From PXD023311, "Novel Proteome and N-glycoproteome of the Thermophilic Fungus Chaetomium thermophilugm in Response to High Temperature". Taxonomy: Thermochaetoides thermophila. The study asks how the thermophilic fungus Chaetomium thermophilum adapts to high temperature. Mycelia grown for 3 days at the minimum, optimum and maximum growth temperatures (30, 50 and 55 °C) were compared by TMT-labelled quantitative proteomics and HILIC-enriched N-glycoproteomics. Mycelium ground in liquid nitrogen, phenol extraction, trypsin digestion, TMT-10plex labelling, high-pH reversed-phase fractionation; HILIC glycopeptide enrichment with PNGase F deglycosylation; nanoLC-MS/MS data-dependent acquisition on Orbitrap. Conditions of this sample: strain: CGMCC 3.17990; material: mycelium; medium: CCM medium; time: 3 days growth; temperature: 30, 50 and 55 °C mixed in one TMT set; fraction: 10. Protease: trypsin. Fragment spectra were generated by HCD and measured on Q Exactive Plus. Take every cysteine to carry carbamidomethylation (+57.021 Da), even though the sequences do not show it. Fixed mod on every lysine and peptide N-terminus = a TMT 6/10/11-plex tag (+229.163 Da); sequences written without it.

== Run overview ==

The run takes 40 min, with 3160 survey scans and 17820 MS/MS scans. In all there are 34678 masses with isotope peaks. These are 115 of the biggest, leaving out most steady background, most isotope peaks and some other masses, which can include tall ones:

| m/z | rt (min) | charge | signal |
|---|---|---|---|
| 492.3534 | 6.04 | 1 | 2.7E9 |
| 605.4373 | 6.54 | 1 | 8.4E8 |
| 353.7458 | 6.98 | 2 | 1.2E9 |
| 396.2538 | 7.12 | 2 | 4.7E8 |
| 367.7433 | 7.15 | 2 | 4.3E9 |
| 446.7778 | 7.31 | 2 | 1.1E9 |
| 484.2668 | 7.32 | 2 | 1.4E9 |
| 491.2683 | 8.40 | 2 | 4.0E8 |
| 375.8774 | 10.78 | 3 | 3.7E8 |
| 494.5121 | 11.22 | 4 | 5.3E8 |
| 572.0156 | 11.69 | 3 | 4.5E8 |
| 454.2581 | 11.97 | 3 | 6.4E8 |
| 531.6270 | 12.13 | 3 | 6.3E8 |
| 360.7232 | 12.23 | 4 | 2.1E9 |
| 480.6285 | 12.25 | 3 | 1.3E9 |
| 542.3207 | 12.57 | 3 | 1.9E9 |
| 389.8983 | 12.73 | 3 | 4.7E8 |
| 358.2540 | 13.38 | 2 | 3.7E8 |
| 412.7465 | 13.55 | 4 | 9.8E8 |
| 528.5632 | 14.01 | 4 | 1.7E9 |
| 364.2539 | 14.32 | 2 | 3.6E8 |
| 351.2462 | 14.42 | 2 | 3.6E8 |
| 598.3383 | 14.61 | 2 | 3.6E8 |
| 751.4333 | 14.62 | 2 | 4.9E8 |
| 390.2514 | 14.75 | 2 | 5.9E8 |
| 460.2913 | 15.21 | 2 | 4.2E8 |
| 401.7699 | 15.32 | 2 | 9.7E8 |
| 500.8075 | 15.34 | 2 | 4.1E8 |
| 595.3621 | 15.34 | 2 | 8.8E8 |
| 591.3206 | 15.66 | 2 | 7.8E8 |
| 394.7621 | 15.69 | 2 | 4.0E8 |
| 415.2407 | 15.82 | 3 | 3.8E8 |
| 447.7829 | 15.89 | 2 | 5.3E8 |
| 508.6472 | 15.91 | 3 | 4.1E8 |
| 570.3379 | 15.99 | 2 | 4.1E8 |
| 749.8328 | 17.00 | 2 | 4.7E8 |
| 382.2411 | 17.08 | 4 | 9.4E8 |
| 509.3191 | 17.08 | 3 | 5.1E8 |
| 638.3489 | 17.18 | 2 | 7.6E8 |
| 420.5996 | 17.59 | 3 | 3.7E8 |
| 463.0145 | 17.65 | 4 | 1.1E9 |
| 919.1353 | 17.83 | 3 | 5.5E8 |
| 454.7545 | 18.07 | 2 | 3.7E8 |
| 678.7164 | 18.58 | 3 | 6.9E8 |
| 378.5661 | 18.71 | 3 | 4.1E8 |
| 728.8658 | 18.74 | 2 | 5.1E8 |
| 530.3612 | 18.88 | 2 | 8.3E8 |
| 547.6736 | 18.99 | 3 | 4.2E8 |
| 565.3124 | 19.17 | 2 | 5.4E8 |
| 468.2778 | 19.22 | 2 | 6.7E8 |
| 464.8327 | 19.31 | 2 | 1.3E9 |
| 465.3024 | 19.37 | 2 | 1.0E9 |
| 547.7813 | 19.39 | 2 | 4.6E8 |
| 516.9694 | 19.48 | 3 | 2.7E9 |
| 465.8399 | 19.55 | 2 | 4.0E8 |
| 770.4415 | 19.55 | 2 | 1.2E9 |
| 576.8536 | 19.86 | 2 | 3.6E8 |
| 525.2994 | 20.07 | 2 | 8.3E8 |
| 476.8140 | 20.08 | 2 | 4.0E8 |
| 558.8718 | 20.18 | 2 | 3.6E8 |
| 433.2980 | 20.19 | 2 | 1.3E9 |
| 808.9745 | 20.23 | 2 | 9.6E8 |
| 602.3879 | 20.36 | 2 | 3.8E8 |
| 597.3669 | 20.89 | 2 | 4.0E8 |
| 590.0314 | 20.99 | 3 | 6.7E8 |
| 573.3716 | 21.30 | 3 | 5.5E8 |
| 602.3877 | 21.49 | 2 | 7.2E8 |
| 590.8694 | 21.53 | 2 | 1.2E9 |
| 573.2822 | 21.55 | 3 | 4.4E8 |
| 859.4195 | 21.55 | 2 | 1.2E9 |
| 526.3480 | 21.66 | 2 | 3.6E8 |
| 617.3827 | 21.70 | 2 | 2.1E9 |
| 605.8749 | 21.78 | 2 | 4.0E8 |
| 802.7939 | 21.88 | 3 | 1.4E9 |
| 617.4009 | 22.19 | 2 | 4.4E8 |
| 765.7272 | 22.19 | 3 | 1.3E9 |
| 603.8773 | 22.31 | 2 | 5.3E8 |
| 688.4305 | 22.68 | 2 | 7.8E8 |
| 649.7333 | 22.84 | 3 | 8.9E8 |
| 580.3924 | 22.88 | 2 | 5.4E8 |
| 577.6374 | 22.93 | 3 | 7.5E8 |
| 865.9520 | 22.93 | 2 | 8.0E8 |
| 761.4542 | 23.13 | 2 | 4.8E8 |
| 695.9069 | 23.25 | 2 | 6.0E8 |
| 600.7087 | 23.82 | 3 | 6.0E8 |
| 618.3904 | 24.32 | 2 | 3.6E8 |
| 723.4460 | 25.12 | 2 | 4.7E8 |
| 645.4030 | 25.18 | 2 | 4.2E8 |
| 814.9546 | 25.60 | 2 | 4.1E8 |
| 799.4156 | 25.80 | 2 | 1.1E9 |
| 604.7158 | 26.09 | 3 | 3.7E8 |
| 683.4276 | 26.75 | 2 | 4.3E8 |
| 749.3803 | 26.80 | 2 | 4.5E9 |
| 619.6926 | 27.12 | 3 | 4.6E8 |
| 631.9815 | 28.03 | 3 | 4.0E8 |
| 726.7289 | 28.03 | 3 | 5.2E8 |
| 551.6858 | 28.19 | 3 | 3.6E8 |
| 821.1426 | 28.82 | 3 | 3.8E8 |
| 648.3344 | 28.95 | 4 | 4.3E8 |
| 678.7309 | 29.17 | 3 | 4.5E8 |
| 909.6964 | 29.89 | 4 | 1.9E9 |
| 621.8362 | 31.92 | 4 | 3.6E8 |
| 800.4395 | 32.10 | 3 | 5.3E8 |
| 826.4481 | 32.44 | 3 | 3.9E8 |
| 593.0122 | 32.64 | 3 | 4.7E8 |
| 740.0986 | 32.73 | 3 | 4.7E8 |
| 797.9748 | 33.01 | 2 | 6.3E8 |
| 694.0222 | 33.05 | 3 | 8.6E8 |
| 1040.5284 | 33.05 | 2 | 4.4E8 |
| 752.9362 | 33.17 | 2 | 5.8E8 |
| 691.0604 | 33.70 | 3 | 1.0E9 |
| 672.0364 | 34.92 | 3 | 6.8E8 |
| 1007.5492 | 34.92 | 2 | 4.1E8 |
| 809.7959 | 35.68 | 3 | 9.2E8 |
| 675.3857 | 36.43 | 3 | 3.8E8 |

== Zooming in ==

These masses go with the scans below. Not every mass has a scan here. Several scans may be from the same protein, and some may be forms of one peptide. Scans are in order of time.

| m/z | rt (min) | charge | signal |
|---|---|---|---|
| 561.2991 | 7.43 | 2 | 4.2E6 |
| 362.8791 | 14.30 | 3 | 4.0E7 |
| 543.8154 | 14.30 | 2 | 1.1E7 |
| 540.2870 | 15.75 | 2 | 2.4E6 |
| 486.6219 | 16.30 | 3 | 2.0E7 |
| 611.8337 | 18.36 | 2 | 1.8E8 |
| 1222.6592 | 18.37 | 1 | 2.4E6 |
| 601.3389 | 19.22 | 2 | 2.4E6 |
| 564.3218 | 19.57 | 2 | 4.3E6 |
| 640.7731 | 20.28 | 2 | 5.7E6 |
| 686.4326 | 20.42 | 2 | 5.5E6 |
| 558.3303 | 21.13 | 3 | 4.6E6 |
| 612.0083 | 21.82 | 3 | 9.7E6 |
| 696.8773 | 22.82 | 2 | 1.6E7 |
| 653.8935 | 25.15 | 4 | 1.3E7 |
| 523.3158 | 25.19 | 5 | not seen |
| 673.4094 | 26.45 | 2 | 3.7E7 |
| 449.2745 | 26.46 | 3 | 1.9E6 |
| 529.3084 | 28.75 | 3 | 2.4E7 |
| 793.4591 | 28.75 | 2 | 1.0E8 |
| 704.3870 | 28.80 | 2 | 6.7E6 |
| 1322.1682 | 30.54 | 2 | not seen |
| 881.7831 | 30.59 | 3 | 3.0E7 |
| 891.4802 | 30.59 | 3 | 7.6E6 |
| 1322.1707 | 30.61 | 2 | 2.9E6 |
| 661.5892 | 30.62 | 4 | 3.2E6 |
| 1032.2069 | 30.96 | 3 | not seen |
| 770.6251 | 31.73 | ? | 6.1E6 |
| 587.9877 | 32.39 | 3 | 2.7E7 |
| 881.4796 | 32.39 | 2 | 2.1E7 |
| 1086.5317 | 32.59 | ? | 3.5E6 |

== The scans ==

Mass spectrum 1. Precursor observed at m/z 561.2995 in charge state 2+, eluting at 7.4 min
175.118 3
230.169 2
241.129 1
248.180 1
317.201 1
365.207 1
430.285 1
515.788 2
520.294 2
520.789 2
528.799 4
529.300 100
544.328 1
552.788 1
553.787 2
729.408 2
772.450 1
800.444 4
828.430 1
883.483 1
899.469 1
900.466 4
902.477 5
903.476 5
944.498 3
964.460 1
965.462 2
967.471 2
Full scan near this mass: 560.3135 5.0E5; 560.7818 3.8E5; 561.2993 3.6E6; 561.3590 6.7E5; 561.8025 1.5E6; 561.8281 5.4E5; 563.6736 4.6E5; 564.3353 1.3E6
Explained peaks: y1 at 175.12; b1 at 317.20; b2 at 430.29; b3 at 544.33; b5 at 729.41; b6 at 800.44; b7-CH4SO at 883.48; a6 at 772.45; parent-CH4SO++ at 529.30; parent-NH3++ at 552.79; tag ion at 230.17
Match: SINQGAM(ox)R - highly likely
Protein: Nucleolar protein 56 (CTHT_0018510, G0S2U4, Chaetomium thermophilum)

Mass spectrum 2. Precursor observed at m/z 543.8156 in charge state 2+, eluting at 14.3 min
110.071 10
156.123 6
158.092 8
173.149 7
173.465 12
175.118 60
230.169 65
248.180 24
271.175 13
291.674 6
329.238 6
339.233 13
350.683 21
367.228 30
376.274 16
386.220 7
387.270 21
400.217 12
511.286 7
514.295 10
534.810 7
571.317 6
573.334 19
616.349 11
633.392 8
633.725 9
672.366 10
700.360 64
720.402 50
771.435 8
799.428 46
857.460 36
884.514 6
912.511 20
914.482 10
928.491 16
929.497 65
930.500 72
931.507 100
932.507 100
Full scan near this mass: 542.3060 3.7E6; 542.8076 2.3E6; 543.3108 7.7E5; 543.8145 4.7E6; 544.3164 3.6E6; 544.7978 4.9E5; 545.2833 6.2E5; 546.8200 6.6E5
Explained peaks: y1 at 175.12; y3 at 387.27; y5 at 573.33; y6 at 720.40; b1 at 367.23; b2 at 514.30; b3 at 571.32; b4 at 700.36; b4++ at 350.68; b5 at 799.43; b5++ at 400.22; b6 at 912.51; y1-NH3 at 158.09; y2-NH3 at 271.18; a1 at 339.23; a4 at 672.37; a5 at 771.44; a6 at 884.51; parent-H2O++ at 534.81; Imm-H at 110.07; tag ion at 230.17
Match: HFGEVLR - almost certain
Protein: Nucleolar protein 56 (CTHT_0018510, G0S2U4, Chaetomium thermophilum)

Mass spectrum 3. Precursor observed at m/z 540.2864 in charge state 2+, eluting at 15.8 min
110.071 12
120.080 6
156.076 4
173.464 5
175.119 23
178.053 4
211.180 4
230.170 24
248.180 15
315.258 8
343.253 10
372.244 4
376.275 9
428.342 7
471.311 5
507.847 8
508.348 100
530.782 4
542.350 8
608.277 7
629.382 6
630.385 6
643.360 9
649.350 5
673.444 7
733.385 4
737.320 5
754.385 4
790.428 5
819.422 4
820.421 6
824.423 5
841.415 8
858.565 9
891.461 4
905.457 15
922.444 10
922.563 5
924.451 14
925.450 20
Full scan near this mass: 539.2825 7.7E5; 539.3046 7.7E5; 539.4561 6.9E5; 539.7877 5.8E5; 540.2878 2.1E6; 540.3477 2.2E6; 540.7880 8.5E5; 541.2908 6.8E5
Explained peaks: y1 at 175.12; y6 at 608.28; y7 at 737.32; b1 at 343.25; b5 at 643.36; b6 at 790.43; b7 at 905.46; a1 at 315.26; Imm-F at 120.08; tag ion at 230.17
Match: LEGGGFDR - almost certain
Protein: Phosphatidate cytidylyltransferase, mitochondrial (CTHT_0036640, G0S7K5, Chaetomium thermophilum)

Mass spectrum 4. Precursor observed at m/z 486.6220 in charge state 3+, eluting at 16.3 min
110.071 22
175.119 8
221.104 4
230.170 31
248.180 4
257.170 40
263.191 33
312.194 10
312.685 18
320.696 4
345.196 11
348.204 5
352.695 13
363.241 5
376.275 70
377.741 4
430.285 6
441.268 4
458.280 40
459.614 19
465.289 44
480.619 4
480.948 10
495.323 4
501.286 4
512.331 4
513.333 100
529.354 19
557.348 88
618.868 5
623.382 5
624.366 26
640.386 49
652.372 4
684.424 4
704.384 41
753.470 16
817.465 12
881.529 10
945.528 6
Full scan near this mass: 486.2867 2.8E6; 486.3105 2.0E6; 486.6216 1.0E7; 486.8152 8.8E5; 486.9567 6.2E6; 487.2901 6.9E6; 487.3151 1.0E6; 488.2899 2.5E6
Explained peaks: y1 at 376.28; y2 at 513.33; y2++ at 257.17; y4++ at 377.74; b1 at 345.20; b2 at 458.28; b3 at 557.35; b4 at 704.38; b5 at 817.47; b6 at 945.53; y2-H2O at 495.32; y3-H2O at 623.38; y3-NH3 at 624.37; y3-NH3++ at 312.69; b4-CH4SO at 640.39; b5-CH4SO at 753.47; b6-CH4SO at 881.53; a2 at 430.29; a3 at 529.35; parent-CH4SO+++ at 465.29; parent-H2O+++ at 480.62; parent-NH3+++ at 480.95; Imm-H at 110.07; tag ion at 230.17
Match: DLVM(ox)LQHK - almost certain
Protein: Saccharopine dehydrogenase [NADP(+), L-glutamate-forming] (CTHT_0065790, G0SGC1, Chaetomium thermophilum)

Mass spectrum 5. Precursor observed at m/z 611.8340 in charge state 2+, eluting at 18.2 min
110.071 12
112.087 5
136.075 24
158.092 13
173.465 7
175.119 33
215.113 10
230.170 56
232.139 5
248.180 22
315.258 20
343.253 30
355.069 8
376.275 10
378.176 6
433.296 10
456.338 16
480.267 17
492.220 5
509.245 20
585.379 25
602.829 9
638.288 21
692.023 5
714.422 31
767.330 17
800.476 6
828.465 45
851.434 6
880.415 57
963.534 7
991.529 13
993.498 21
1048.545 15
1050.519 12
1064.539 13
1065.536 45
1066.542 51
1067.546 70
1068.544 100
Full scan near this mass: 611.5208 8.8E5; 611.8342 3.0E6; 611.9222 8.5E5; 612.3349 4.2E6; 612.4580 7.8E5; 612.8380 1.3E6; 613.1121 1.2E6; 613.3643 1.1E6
Explained peaks: y1 at 175.12; y2 at 232.14; y4 at 509.25; y5 at 638.29; y6 at 767.33; y7 at 880.42; b1 at 343.25; b2 at 456.34; b3 at 585.38; b4 at 714.42; b5 at 828.47; b6 at 991.53; b7 at 1048.55; y1-NH3 at 158.09; y2-NH3 at 215.11; y3-NH3 at 378.18; y4-NH3 at 492.22; a1 at 315.26; a6 at 963.53; parent-H2O++ at 602.83; Imm-R-NH3 at 112.09; Imm-Y at 136.08; tag ion at 230.17
Match: ILEENYGR - almost certain
Protein: Putative farnesyl pyrophosphate protein (CTHT_0028580, G0S7R8, Chaetomium thermophilum)

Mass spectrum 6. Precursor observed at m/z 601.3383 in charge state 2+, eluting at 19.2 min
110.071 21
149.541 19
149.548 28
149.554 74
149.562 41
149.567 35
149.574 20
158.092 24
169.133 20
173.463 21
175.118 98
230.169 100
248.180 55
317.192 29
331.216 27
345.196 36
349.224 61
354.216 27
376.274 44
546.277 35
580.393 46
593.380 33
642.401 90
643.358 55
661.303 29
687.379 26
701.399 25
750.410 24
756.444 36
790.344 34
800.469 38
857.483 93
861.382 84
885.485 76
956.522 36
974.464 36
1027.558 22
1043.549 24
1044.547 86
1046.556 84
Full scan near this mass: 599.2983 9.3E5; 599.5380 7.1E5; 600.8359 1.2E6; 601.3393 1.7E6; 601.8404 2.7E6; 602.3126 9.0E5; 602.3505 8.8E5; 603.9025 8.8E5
Explained peaks: y1 at 175.12; y3 at 317.19; y7 at 687.38; y9 at 857.48; b1 at 345.20; b5 at 643.36; b6 at 756.44; b7 at 885.49; b8 at 956.52; b9 at 1027.56; y1-NH3 at 158.09; tag ion at 230.17
Match: DGLGALEAAR - almost certain
Protein: Putative mRNA transport regulator (Mtr10) protein (CTHT_0038270, G0S8J1, Chaetomium thermophilum)

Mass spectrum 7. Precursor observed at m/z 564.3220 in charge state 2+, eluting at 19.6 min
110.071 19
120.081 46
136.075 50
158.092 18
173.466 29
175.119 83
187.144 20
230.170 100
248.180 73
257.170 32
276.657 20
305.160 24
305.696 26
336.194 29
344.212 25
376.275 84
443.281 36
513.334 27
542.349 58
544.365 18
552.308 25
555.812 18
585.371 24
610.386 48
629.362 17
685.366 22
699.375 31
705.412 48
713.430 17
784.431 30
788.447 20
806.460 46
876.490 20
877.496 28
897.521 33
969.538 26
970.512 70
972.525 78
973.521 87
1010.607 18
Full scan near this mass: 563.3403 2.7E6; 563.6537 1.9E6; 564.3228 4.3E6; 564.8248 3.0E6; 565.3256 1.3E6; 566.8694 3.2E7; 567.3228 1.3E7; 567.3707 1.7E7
Explained peaks: y1 at 175.12; y5 at 685.37; y6 at 784.43; b1 at 344.21; b2 at 443.28; b3 at 542.35; b4 at 705.41; b5 at 806.46; y1-NH3 at 158.09; y2-NH3 at 305.16; b5-H2O at 788.45; parent-NH3++ at 555.81; Imm-F at 120.08; Imm-Y at 136.08; tag ion at 230.17
Match: NVVYTFR - almost certain
Protein: Translationally-controlled tumor protein homolog (CTHT_0070020, G0SHH3, Chaetomium thermophilum)

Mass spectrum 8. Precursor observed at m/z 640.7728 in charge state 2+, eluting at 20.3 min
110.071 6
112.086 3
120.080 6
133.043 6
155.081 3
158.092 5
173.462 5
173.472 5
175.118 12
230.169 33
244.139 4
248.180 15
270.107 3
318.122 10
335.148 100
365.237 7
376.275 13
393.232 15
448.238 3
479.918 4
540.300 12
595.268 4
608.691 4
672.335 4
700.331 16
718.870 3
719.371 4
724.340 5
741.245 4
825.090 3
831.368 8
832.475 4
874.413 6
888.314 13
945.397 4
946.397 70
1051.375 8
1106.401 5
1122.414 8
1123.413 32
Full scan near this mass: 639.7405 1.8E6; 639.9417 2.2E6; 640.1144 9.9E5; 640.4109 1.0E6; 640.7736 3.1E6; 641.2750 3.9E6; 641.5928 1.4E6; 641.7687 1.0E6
Explained peaks: y1 at 175.12; y2 at 335.15; y5 at 741.25; y6 at 888.31; b1 at 393.23; b2 at 540.30; b3 at 700.33; b4 at 831.37; b5 at 946.40; y1-NH3 at 158.09; y2-NH3 at 318.12; a1 at 365.24; a3 at 672.34; Imm-R-NH3 at 112.09; Imm-F at 120.08; Imm-C(cam) at 133.04; tag ion at 230.17
Match: YFCMDCR - almost certain
Protein: Putative mRNA transport regulator (Mtr10) protein (CTHT_0038270, G0S8J1, Chaetomium thermophilum)

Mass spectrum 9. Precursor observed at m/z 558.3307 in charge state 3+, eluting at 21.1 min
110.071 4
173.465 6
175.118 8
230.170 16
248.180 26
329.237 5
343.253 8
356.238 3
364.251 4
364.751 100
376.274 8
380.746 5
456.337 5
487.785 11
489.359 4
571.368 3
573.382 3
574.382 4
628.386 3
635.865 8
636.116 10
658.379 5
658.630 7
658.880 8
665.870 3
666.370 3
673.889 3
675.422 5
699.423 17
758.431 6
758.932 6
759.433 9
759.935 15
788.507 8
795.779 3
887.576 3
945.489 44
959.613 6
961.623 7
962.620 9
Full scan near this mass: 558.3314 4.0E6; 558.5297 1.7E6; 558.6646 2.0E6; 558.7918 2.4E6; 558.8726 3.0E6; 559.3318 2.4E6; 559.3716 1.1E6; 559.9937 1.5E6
Explained peaks: y1 at 175.12; y4++ at 364.75; y6++ at 487.79; y9++ at 665.87; b1 at 343.25; b2 at 456.34; b4 at 699.42; b6 at 945.49; y4-NH3++ at 356.24; tag ion at 230.17; y9++ 13C at 666.37
Match: LIQDMDPVKR - highly likely
Protein: Phosphatidate cytidylyltransferase, mitochondrial (CTHT_0036640, G0S7K5, Chaetomium thermophilum)

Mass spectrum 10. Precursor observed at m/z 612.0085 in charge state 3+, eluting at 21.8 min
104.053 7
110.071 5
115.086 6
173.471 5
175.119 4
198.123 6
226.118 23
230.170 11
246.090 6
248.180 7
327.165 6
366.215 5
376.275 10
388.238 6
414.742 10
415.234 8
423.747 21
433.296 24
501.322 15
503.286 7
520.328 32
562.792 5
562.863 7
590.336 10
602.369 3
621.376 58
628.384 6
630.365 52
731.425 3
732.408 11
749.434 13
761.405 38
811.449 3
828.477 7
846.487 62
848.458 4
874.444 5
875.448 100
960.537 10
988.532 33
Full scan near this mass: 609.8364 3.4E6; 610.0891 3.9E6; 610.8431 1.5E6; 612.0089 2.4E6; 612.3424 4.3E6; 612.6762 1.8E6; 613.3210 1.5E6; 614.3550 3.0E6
Explained peaks: y1 at 376.28; y2 at 433.30; y3 at 520.33; y4 at 621.38; y5 at 749.43; y6 at 846.49; y6++ at 423.75; b2 at 388.24; b3 at 501.32; b4 at 630.37; b5 at 761.41; b6 at 875.45; b7 at 988.53; y5-H2O at 731.43; y5-NH3 at 732.41; y5-H2O++ at 366.22; y6-H2O at 828.48; y6-H2O++ at 414.74; y6-NH3++ at 415.23; a4 at 602.37; a7 at 960.54; int(PQ-CO) at 198.12; int(PQ) at 226.12; int(MN) at 246.09; int(PQT) at 327.17; Imm-M at 104.05; tag ion at 230.17
Match: SALEMNLPQTSGK - almost certain
Protein: Nucleolar protein 56 (CTHT_0018510, G0S2U4, Chaetomium thermophilum)

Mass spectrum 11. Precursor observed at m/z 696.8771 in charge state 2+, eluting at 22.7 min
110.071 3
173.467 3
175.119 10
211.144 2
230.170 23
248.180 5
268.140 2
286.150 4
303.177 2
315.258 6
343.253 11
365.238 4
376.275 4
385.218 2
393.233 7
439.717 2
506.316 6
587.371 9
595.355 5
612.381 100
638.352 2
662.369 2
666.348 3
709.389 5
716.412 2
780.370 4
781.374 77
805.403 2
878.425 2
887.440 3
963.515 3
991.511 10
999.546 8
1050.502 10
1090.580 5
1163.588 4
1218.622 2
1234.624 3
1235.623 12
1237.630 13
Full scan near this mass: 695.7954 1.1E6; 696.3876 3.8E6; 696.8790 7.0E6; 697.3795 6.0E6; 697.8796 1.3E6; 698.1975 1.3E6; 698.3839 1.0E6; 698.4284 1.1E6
Explained peaks: y1 at 175.12; y2 at 303.18; y5 at 612.38; y7 at 887.44; y8 at 1050.50; b1 at 343.25; b2 at 506.32; b3 at 666.35; b4 at 781.37; b5 at 878.43; b6 at 991.51; b7 at 1090.58; y2-NH3 at 286.15; y3-NH3 at 385.22; y5-NH3 at 595.36; a1 at 315.26; a3 at 638.35; a6 at 963.52; int(PL) at 211.14; tag ion at 230.17
Match: LYCDPLVQR - almost certain
Protein: Putative mRNA transport regulator (Mtr10) protein (CTHT_0038270, G0S8J1, Chaetomium thermophilum)
Likely interfering peptide: YPWEPNK (2+), giving y1 at 376.28; y3 at 587.37; y4 at 716.41; b4 at 805.40; y6 at 999.55

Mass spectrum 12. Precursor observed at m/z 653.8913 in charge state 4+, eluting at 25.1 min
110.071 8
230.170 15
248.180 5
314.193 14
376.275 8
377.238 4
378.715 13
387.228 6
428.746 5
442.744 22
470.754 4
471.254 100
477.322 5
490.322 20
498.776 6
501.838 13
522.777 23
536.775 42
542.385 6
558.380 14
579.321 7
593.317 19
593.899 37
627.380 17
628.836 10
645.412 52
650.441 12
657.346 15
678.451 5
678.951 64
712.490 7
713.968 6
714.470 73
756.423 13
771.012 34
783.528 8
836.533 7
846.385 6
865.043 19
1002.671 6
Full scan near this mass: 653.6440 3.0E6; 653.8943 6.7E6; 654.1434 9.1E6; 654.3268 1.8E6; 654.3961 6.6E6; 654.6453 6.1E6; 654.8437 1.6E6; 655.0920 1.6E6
Explained peaks: y1 at 376.28; y2 at 477.32; y4 at 645.41; y5 at 1002.67; y5++ at 501.84; y6++ at 558.38; y7++ at 593.90; y8++ at 650.44; y9++ at 678.95; y10++ at 714.47; y11++ at 771.01; y12++ at 836.53; y13++ at 865.04; b1 at 377.24; b2 at 490.32; b3 at 627.38; b3++ at 314.19; b4 at 756.42; b4++ at 378.72; b5++ at 442.74; b6++ at 471.25; b7++ at 536.78; b8++ at 593.32; b9++ at 628.84; b10++ at 657.35; int(AIK) at 542.39; Imm-H at 110.07; tag ion at 230.17
Match: FIHEQGMLAGIAIKPATK - almost certain
Protein: Ribulose-phosphate 3-epimerase (CTHT_0003090, G0RZI6, Chaetomium thermophilum)

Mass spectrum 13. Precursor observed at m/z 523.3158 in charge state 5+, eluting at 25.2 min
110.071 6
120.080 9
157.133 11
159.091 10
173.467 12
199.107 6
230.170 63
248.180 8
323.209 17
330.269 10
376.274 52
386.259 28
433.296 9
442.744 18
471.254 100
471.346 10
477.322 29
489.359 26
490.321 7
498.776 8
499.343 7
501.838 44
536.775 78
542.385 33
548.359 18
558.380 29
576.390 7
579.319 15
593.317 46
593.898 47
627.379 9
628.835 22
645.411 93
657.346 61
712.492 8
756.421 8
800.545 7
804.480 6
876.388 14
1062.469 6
Same neutral mass as scan 12, in a different charge state and at about the same time. Shared peaks include that scan's b9++, b10++, y1, y2, y4, y5++, y6++ and y7++.
Explained peaks: y1 at 376.27; y2 at 477.32; y3 at 548.36; y4 at 645.41; y4++ at 323.21; y5++ at 501.84; y6++ at 558.38; y7++ at 593.90; b2 at 490.32; b3 at 627.38; b4 at 756.42; b5++ at 442.74; b6++ at 471.25; b7++ at 536.78; b8++ at 593.32; b9++ at 628.84; b10++ at 657.35; int(IK) at 471.35; int(AIK) at 542.39; Imm-H at 110.07; Imm-F at 120.08; tag ion at 230.17
Match: FIHEQGMLAGIAIKPATK - almost certain
Protein: Ribulose-phosphate 3-epimerase (CTHT_0003090, G0RZI6, Chaetomium thermophilum)

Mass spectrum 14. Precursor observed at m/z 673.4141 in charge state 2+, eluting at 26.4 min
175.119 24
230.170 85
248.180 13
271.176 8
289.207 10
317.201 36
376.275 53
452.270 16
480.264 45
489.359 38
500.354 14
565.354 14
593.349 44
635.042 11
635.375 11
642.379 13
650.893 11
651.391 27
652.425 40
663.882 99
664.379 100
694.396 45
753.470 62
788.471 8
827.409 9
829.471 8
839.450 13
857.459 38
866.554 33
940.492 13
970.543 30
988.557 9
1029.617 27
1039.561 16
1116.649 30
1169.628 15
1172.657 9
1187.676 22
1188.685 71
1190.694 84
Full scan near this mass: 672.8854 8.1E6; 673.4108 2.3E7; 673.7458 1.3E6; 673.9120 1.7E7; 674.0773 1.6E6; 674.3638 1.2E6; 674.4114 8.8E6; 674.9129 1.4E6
Explained peaks: y1 at 376.28; y2 at 489.36; y3 at 652.43; y4 at 753.47; y5 at 866.55; y6 at 1029.62; b1 at 317.20; b2 at 480.26; b3 at 593.35; b4 at 694.40; b5 at 857.46; b6 at 970.54; b5-H2O at 839.45; a1 at 289.21; a2 at 452.27; a3 at 565.35; tag ion at 230.17
Match: SYLTYLK - highly likely
Protein: Translationally-controlled tumor protein homolog (CTHT_0070020, G0SHH3, Chaetomium thermophilum)

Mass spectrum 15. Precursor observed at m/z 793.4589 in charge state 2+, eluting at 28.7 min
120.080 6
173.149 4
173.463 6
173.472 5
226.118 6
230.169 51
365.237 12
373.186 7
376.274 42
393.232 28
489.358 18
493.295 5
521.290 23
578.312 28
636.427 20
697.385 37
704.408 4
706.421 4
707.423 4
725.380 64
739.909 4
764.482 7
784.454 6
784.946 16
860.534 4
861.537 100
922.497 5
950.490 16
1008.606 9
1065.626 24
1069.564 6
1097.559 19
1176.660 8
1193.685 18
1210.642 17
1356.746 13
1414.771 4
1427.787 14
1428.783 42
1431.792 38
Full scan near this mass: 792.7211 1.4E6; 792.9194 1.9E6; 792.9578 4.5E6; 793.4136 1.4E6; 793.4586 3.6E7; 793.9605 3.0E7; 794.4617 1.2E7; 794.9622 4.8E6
Explained peaks: y1 at 376.27; y2 at 489.36; y3 at 636.43; y4 at 764.48; y5 at 861.54; y6 at 1008.61; y7 at 1065.63; y8 at 1193.69; b1 at 393.23; b2 at 521.29; b3 at 578.31; b4 at 725.38; b6 at 950.49; b7 at 1097.56; b8 at 1210.64; y8-NH3 at 1176.66; a1 at 365.24; a2 at 493.30; a4 at 697.39; a6 at 922.50; a7 at 1069.56; parent-H2O++ at 784.45; parent-NH3++ at 784.95; int(PQ) at 226.12; int(FPQ) at 373.19; Imm-F at 120.08; tag ion at 230.17
Match: YQGFPQFIK - almost certain
Protein: Saccharopine dehydrogenase [NADP(+), L-glutamate-forming] (CTHT_0065790, G0SGC1, Chaetomium thermophilum)

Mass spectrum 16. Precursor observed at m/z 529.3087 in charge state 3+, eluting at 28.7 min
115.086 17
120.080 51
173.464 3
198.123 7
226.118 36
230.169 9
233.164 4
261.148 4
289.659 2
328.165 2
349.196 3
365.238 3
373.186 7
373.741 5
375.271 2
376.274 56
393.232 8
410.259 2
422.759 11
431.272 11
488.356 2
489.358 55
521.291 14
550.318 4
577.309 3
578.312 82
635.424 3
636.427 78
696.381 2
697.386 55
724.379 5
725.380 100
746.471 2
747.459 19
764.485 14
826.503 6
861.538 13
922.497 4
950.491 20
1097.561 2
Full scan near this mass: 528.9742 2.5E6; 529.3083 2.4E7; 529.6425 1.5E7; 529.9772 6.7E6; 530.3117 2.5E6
Same neutral mass as scan 15, at another charge and at about the same time. Recurring here: scan 15's b4, b6, b7, y1, y2, y3, y4 and y5.
Explained peaks: y1 at 376.27; y2 at 489.36; y3 at 636.43; y4 at 764.49; y5 at 861.54; y5++ at 431.27; b1 at 393.23; b2 at 521.29; b3 at 578.31; b4 at 725.38; b6 at 950.49; b7 at 1097.56; y4-H2O at 746.47; y4-NH3 at 747.46; y5-NH3++ at 422.76; a1 at 365.24; a3 at 550.32; a4 at 697.39; a6 at 922.50; int(PQ-CO) at 198.12; int(PQ) at 226.12; int(FPQ) at 373.19; Imm-F at 120.08; tag ion at 230.17
Match: YQGFPQFIK - almost certain
Protein: Saccharopine dehydrogenase [NADP(+), L-glutamate-forming] (CTHT_0065790, G0SGC1, Chaetomium thermophilum)

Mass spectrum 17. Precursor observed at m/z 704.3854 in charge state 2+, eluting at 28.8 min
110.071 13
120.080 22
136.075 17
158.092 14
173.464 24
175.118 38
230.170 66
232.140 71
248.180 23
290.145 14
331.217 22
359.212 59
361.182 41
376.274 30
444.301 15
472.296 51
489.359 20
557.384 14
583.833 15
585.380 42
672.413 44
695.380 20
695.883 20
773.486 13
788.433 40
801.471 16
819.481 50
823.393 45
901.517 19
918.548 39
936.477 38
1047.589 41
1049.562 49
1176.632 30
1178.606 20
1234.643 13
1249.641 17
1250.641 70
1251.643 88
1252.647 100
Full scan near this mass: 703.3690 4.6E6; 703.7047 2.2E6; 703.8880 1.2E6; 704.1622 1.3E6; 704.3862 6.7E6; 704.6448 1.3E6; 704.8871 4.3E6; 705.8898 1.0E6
Explained peaks: y1 at 175.12; y2 at 232.14; y3 at 361.18; y7 at 823.39; y8 at 936.48; y9 at 1049.56; b1 at 359.21; b2 at 472.30; b3 at 585.38; b4 at 672.41; b5 at 819.48; b6 at 918.55; b7 at 1047.59; b8 at 1176.63; y1-NH3 at 158.09; b5-H2O at 801.47; a1 at 331.22; a2 at 444.30; a3 at 557.38; parent-H2O++ at 695.38; Imm-F at 120.08; tag ion at 230.17; parent-H2O++ 13C at 695.88
Match: ELISFVEEGR - almost certain
Protein: Actin interacting protein 3 C-terminal domain-containing protein (CTHT_0015710, G0S222, Chaetomium thermophilum)

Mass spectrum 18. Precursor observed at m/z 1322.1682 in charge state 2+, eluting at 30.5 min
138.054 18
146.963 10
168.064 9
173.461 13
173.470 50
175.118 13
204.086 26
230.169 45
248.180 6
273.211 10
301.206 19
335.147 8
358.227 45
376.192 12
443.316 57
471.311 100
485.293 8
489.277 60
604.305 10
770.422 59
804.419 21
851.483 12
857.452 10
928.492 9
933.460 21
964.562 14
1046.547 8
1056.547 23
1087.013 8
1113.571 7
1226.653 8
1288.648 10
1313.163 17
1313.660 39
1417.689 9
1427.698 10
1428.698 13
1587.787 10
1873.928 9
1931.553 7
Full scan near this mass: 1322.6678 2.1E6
Explained peaks: y1 at 175.12; y3 at 376.19; y4 at 489.28; y5 at 604.31; y7 at 804.42; y8 at 933.46; y9 at 1046.55; y11 at 1288.65; y12 at 1417.69; y14 at 1587.79; y17 at 1873.93; y20++ at 1087.01; b1 at 301.21; b2 at 358.23; b3 at 471.31; b6 at 770.42; b7 at 857.45; b8 at 928.49; b9 at 1056.55; b10 at 1113.57; b11 at 1226.65; a1 at 273.21; a3 at 443.32; parent-H2O++ at 1313.16; parent-NH3++ at 1313.66; tag ion at 230.17
Match: AGLPSDSAQGLENQIESLDISNR - almost certain
Protein: Autophagy-related protein 3 (CTHT_0011910, G0S107, Chaetomium thermophilum)

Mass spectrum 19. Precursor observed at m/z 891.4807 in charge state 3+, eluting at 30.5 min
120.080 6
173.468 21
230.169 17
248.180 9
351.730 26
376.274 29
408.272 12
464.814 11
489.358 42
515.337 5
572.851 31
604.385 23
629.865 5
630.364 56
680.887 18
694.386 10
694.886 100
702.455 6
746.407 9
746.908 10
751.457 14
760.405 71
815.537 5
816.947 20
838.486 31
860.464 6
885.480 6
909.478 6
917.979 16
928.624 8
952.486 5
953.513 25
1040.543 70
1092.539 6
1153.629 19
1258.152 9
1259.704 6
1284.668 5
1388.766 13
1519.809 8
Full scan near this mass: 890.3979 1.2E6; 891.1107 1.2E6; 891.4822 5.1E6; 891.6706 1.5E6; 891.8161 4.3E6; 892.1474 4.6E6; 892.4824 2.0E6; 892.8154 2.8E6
Explained peaks: y1 at 376.27; y2 at 489.36; y3 at 604.39; y4 at 751.46; y5 at 838.49; y6 at 953.51; y7 at 1040.54; y8 at 1153.63; y9 at 1284.67; b2 at 702.46; b2++ at 351.73; b3 at 815.54; b3++ at 408.27; b4 at 928.62; b4++ at 464.81; b5++ at 515.34; b6++ at 572.85; b7++ at 630.36; b8 at 1388.77; b8++ at 694.89; b9 at 1519.81; b9++ at 760.41; b10++ at 816.95; b11++ at 860.46; b12++ at 917.98; b15++ at 1092.54; b13-H2O++ at 952.49; parent-H2O+++ at 885.48; Imm-F at 120.08; tag ion at 230.17
Match: KDIITDDEMISDSFDLK - almost certain
Protein: Translationally-controlled tumor protein homolog (CTHT_0070020, G0SHH3, Chaetomium thermophilum)

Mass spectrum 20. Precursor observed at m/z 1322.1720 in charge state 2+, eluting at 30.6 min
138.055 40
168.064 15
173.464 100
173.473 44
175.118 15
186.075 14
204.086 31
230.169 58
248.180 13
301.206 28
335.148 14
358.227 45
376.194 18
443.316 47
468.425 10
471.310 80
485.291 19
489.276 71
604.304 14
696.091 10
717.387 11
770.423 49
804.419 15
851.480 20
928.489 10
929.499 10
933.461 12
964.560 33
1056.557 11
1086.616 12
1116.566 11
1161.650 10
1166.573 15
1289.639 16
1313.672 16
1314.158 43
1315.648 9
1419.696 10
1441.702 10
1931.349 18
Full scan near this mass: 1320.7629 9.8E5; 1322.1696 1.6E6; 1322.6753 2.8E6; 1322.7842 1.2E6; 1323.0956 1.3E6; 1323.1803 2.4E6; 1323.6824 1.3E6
Same precursor as scan 18 and at about the same time. Shared peaks include that scan's b8, b9, y1, y3, y4, y5, y7 and y8.
Explained peaks: y1 at 175.12; y3 at 376.19; y4 at 489.28; y5 at 604.30; y6 at 717.39; y7 at 804.42; y8 at 933.46; b1 at 301.21; b2 at 358.23; b3 at 471.31; b6 at 770.42; b8 at 928.49; b9 at 1056.56; a3 at 443.32; tag ion at 230.17; b8 13C at 929.50
Match: AGLPSDSAQGLENQIESLDISNR - almost certain
Protein: Autophagy-related protein 3 (CTHT_0011910, G0S107, Chaetomium thermophilum)

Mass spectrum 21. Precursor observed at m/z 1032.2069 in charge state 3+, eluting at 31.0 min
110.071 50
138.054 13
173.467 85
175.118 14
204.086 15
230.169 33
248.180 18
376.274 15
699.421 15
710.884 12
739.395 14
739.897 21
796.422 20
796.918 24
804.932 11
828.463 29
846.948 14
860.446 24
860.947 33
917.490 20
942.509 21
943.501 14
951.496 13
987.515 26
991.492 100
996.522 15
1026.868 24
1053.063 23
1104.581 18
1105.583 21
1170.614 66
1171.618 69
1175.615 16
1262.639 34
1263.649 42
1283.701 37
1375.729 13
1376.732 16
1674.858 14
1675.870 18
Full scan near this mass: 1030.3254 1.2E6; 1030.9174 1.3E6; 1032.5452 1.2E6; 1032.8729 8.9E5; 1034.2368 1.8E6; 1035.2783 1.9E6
Explained peaks: y1 at 175.12; y9 at 991.49; y10 at 1104.58; y11 at 1175.62; y12 at 1262.64; y13 at 1375.73; y16 at 1674.86; b4 at 699.42; b5 at 828.46; b6 at 942.51; b8 at 1170.61; b9 at 1283.70; b10++ at 710.88; b11++ at 739.40; b12++ at 796.42; b13++ at 860.45; b15-H2O++ at 951.50; b16-NH3++ at 987.52; Imm-H at 110.07; tag ion at 230.17; b11++ 13C at 739.90; b12++ 13C at 796.92; b13++ 13C at 860.95; y10 13C at 1105.58; b8 13C at 1171.62; y12 13C at 1263.65; y13 13C at 1376.73; y16 13C at 1675.87
Match: LENLENLDLHGNQLSALPSNFGNLSR - almost certain
Protein: Putative leucine-rich protein (CTHT_0044910, G0S984, Chaetomium thermophilum)

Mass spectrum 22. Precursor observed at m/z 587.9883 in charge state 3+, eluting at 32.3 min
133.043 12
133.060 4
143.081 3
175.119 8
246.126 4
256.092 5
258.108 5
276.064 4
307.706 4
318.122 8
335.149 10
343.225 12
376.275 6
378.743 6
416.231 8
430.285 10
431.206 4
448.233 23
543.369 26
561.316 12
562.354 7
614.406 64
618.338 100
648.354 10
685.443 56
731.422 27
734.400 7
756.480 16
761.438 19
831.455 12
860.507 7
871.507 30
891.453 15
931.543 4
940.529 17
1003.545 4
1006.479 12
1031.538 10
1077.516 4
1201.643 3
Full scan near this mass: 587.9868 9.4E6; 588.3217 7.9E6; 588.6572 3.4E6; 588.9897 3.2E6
Explained peaks: y1 at 175.12; y2 at 335.15; y3 at 448.23; y4 at 561.32; y5 at 618.34; y6 at 731.42; y7 at 891.45; y8 at 1006.48; y9 at 1077.52; b2 at 430.29; b3 at 543.37; b4 at 614.41; b5 at 685.44; b6 at 756.48; b7 at 871.51; b8 at 1031.54; b10 at 1201.64; y2-NH3 at 318.12; y3-NH3 at 431.21; a8 at 1003.55; int(AA) at 143.08; int(AAD) at 258.11; int(DC) at 276.06; Imm-C(cam) at 133.04
Match: SLLAAADCLGIICR - almost certain
Protein: Putative mRNA transport regulator (Mtr10) protein (CTHT_0038270, G0S8J1, Chaetomium thermophilum)

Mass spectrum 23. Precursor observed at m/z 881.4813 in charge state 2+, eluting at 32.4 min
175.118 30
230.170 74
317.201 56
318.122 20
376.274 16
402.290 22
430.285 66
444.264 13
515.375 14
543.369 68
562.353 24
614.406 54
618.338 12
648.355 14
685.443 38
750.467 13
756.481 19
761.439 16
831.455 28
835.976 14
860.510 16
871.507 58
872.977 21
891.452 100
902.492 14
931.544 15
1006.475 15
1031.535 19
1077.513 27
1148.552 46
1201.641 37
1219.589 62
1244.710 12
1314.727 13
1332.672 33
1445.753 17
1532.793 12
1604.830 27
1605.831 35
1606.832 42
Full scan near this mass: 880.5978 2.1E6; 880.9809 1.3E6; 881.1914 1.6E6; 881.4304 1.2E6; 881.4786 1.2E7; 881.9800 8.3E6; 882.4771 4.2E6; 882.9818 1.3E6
Same neutral mass as scan 22, at another charge and at about the same time. Recurring here: that scan's b7, b8, b10, y1, y5, y7, y8 and y9.
Explained peaks: y1 at 175.12; y5 at 618.34; y7 at 891.45; y8 at 1006.48; y9 at 1077.51; y10 at 1148.55; y11 at 1219.59; y12 at 1332.67; y13 at 1445.75; b1 at 317.20; b2 at 430.29; b3 at 543.37; b4 at 614.41; b5 at 685.44; b6 at 756.48; b7 at 871.51; b8 at 1031.54; b10 at 1201.64; b11 at 1314.73; y2-NH3 at 318.12; a2 at 402.29; a3 at 515.38; tag ion at 230.17
Match: SLLAAADCLGIICR - almost certain
Protein: Putative mRNA transport regulator (Mtr10) protein (CTHT_0038270, G0S8J1, Chaetomium thermophilum)

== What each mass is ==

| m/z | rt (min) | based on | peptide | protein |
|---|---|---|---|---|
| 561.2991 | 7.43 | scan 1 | SINQGAM(ox)R | Nucleolar protein 56 (G0S2U4) |
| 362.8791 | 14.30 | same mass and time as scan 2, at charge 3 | HFGEVLR | Nucleolar protein 56 (G0S2U4) |
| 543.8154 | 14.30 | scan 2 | HFGEVLR | Nucleolar protein 56 (G0S2U4) |
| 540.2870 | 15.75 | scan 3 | LEGGGFDR | Phosphatidate cytidylyltransferase, mitochondrial (G0S7K5) |
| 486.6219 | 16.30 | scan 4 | DLVM(ox)LQHK | Saccharopine dehydrogenase [NADP(+), L-glutamate-forming] (G0SGC1) |
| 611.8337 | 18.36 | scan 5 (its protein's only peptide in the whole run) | ILEENYGR | Putative farnesyl pyrophosphate protein (G0S7R8) (rests on one peptide) |
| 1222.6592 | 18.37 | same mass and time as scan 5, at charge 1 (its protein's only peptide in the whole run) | ILEENYGR | Putative farnesyl pyrophosphate protein (G0S7R8) (rests on one peptide) |
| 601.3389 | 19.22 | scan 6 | DGLGALEAAR | Putative mRNA transport regulator (Mtr10) protein (G0S8J1) |
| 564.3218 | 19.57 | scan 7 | NVVYTFR | Translationally-controlled tumor protein homolog (G0SHH3) |
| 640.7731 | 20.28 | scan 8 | YFCMDCR | Putative mRNA transport regulator (Mtr10) protein (G0S8J1) |
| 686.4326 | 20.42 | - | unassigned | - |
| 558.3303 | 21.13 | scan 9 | LIQDMDPVKR | Phosphatidate cytidylyltransferase, mitochondrial (G0S7K5) |
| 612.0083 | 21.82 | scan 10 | SALEMNLPQTSGK | Nucleolar protein 56 (G0S2U4) |
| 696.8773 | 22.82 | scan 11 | LYCDPLVQR | Putative mRNA transport regulator (Mtr10) protein (G0S8J1) |
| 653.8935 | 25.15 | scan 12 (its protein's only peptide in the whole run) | FIHEQGMLAGIAIKPATK | Ribulose-phosphate 3-epimerase (G0RZI6) (rests on one peptide) |
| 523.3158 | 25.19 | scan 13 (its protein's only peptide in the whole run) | FIHEQGMLAGIAIKPATK | Ribulose-phosphate 3-epimerase (G0RZI6) (rests on one peptide) |
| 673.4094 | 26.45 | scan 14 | SYLTYLK | Translationally-controlled tumor protein homolog (G0SHH3) |
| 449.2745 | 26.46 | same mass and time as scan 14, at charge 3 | SYLTYLK | Translationally-controlled tumor protein homolog (G0SHH3) |
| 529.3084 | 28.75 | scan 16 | YQGFPQFIK | Saccharopine dehydrogenase [NADP(+), L-glutamate-forming] (G0SGC1) |
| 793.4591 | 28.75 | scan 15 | YQGFPQFIK | Saccharopine dehydrogenase [NADP(+), L-glutamate-forming] (G0SGC1) |
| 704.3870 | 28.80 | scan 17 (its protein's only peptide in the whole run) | ELISFVEEGR | Actin interacting protein 3 C-terminal domain-containing protein (G0S222) (rests on one peptide) |
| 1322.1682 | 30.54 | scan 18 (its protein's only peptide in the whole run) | AGLPSDSAQGLENQIESLDISNR | Autophagy-related protein 3 (G0S107) (rests on one peptide) |
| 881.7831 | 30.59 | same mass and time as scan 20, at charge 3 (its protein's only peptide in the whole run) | AGLPSDSAQGLENQIESLDISNR | Autophagy-related protein 3 (G0S107) (rests on one peptide) |
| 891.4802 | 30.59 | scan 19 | KDIITDDEMISDSFDLK | Translationally-controlled tumor protein homolog (G0SHH3) |
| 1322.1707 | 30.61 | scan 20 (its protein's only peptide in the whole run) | AGLPSDSAQGLENQIESLDISNR | Autophagy-related protein 3 (G0S107) (rests on one peptide) |
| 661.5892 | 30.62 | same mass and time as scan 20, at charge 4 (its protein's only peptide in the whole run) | AGLPSDSAQGLENQIESLDISNR | Autophagy-related protein 3 (G0S107) (rests on one peptide) |
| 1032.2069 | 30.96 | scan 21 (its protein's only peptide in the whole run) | LENLENLDLHGNQLSALPSNFGNLSR | Putative leucine-rich protein (G0S984) (rests on one peptide) |
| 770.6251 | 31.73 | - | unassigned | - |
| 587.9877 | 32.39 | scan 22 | SLLAAADCLGIICR | Putative mRNA transport regulator (Mtr10) protein (G0S8J1) |
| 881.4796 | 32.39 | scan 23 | SLLAAADCLGIICR | Putative mRNA transport regulator (Mtr10) protein (G0S8J1) |
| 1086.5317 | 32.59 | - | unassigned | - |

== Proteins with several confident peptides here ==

- Scans 1, 2 and 10: 3 peptides of Nucleolar protein 56 (CTHT_0018510, G0S2U4, Chaetomium thermophilum). These scans cover residues 80-92, 190-197 and 402-408 of its 523 residues.
- Scans 3 and 9: 2 peptides of Phosphatidate cytidylyltransferase, mitochondrial (CTHT_0036640, G0S7K5, Chaetomium thermophilum). These scans cover residues 387-396 and 444-451 of its 531 residues.
- Scans 4, 15 and 16: 2 peptides of Saccharopine dehydrogenase [NADP(+), L-glutamate-forming] (CTHT_0065790, G0SGC1, Chaetomium thermophilum). These scans cover residues 251-259 and 359-366 of its 450 residues.
- Scans 6, 8, 11, 22 and 23: 4 peptides of Putative mRNA transport regulator (Mtr10) protein (CTHT_0038270, G0S8J1, Chaetomium thermophilum). These scans cover residues 240-253, 543-549, 600-608 and 940-949 of its 954 residues.
- Scans 7, 14 and 19: 3 peptides of Translationally-controlled tumor protein homolog (CTHT_0070020, G0SHH3, Chaetomium thermophilum). These scans cover residues 5-21, 67-73 and 83-89 of its 170 residues.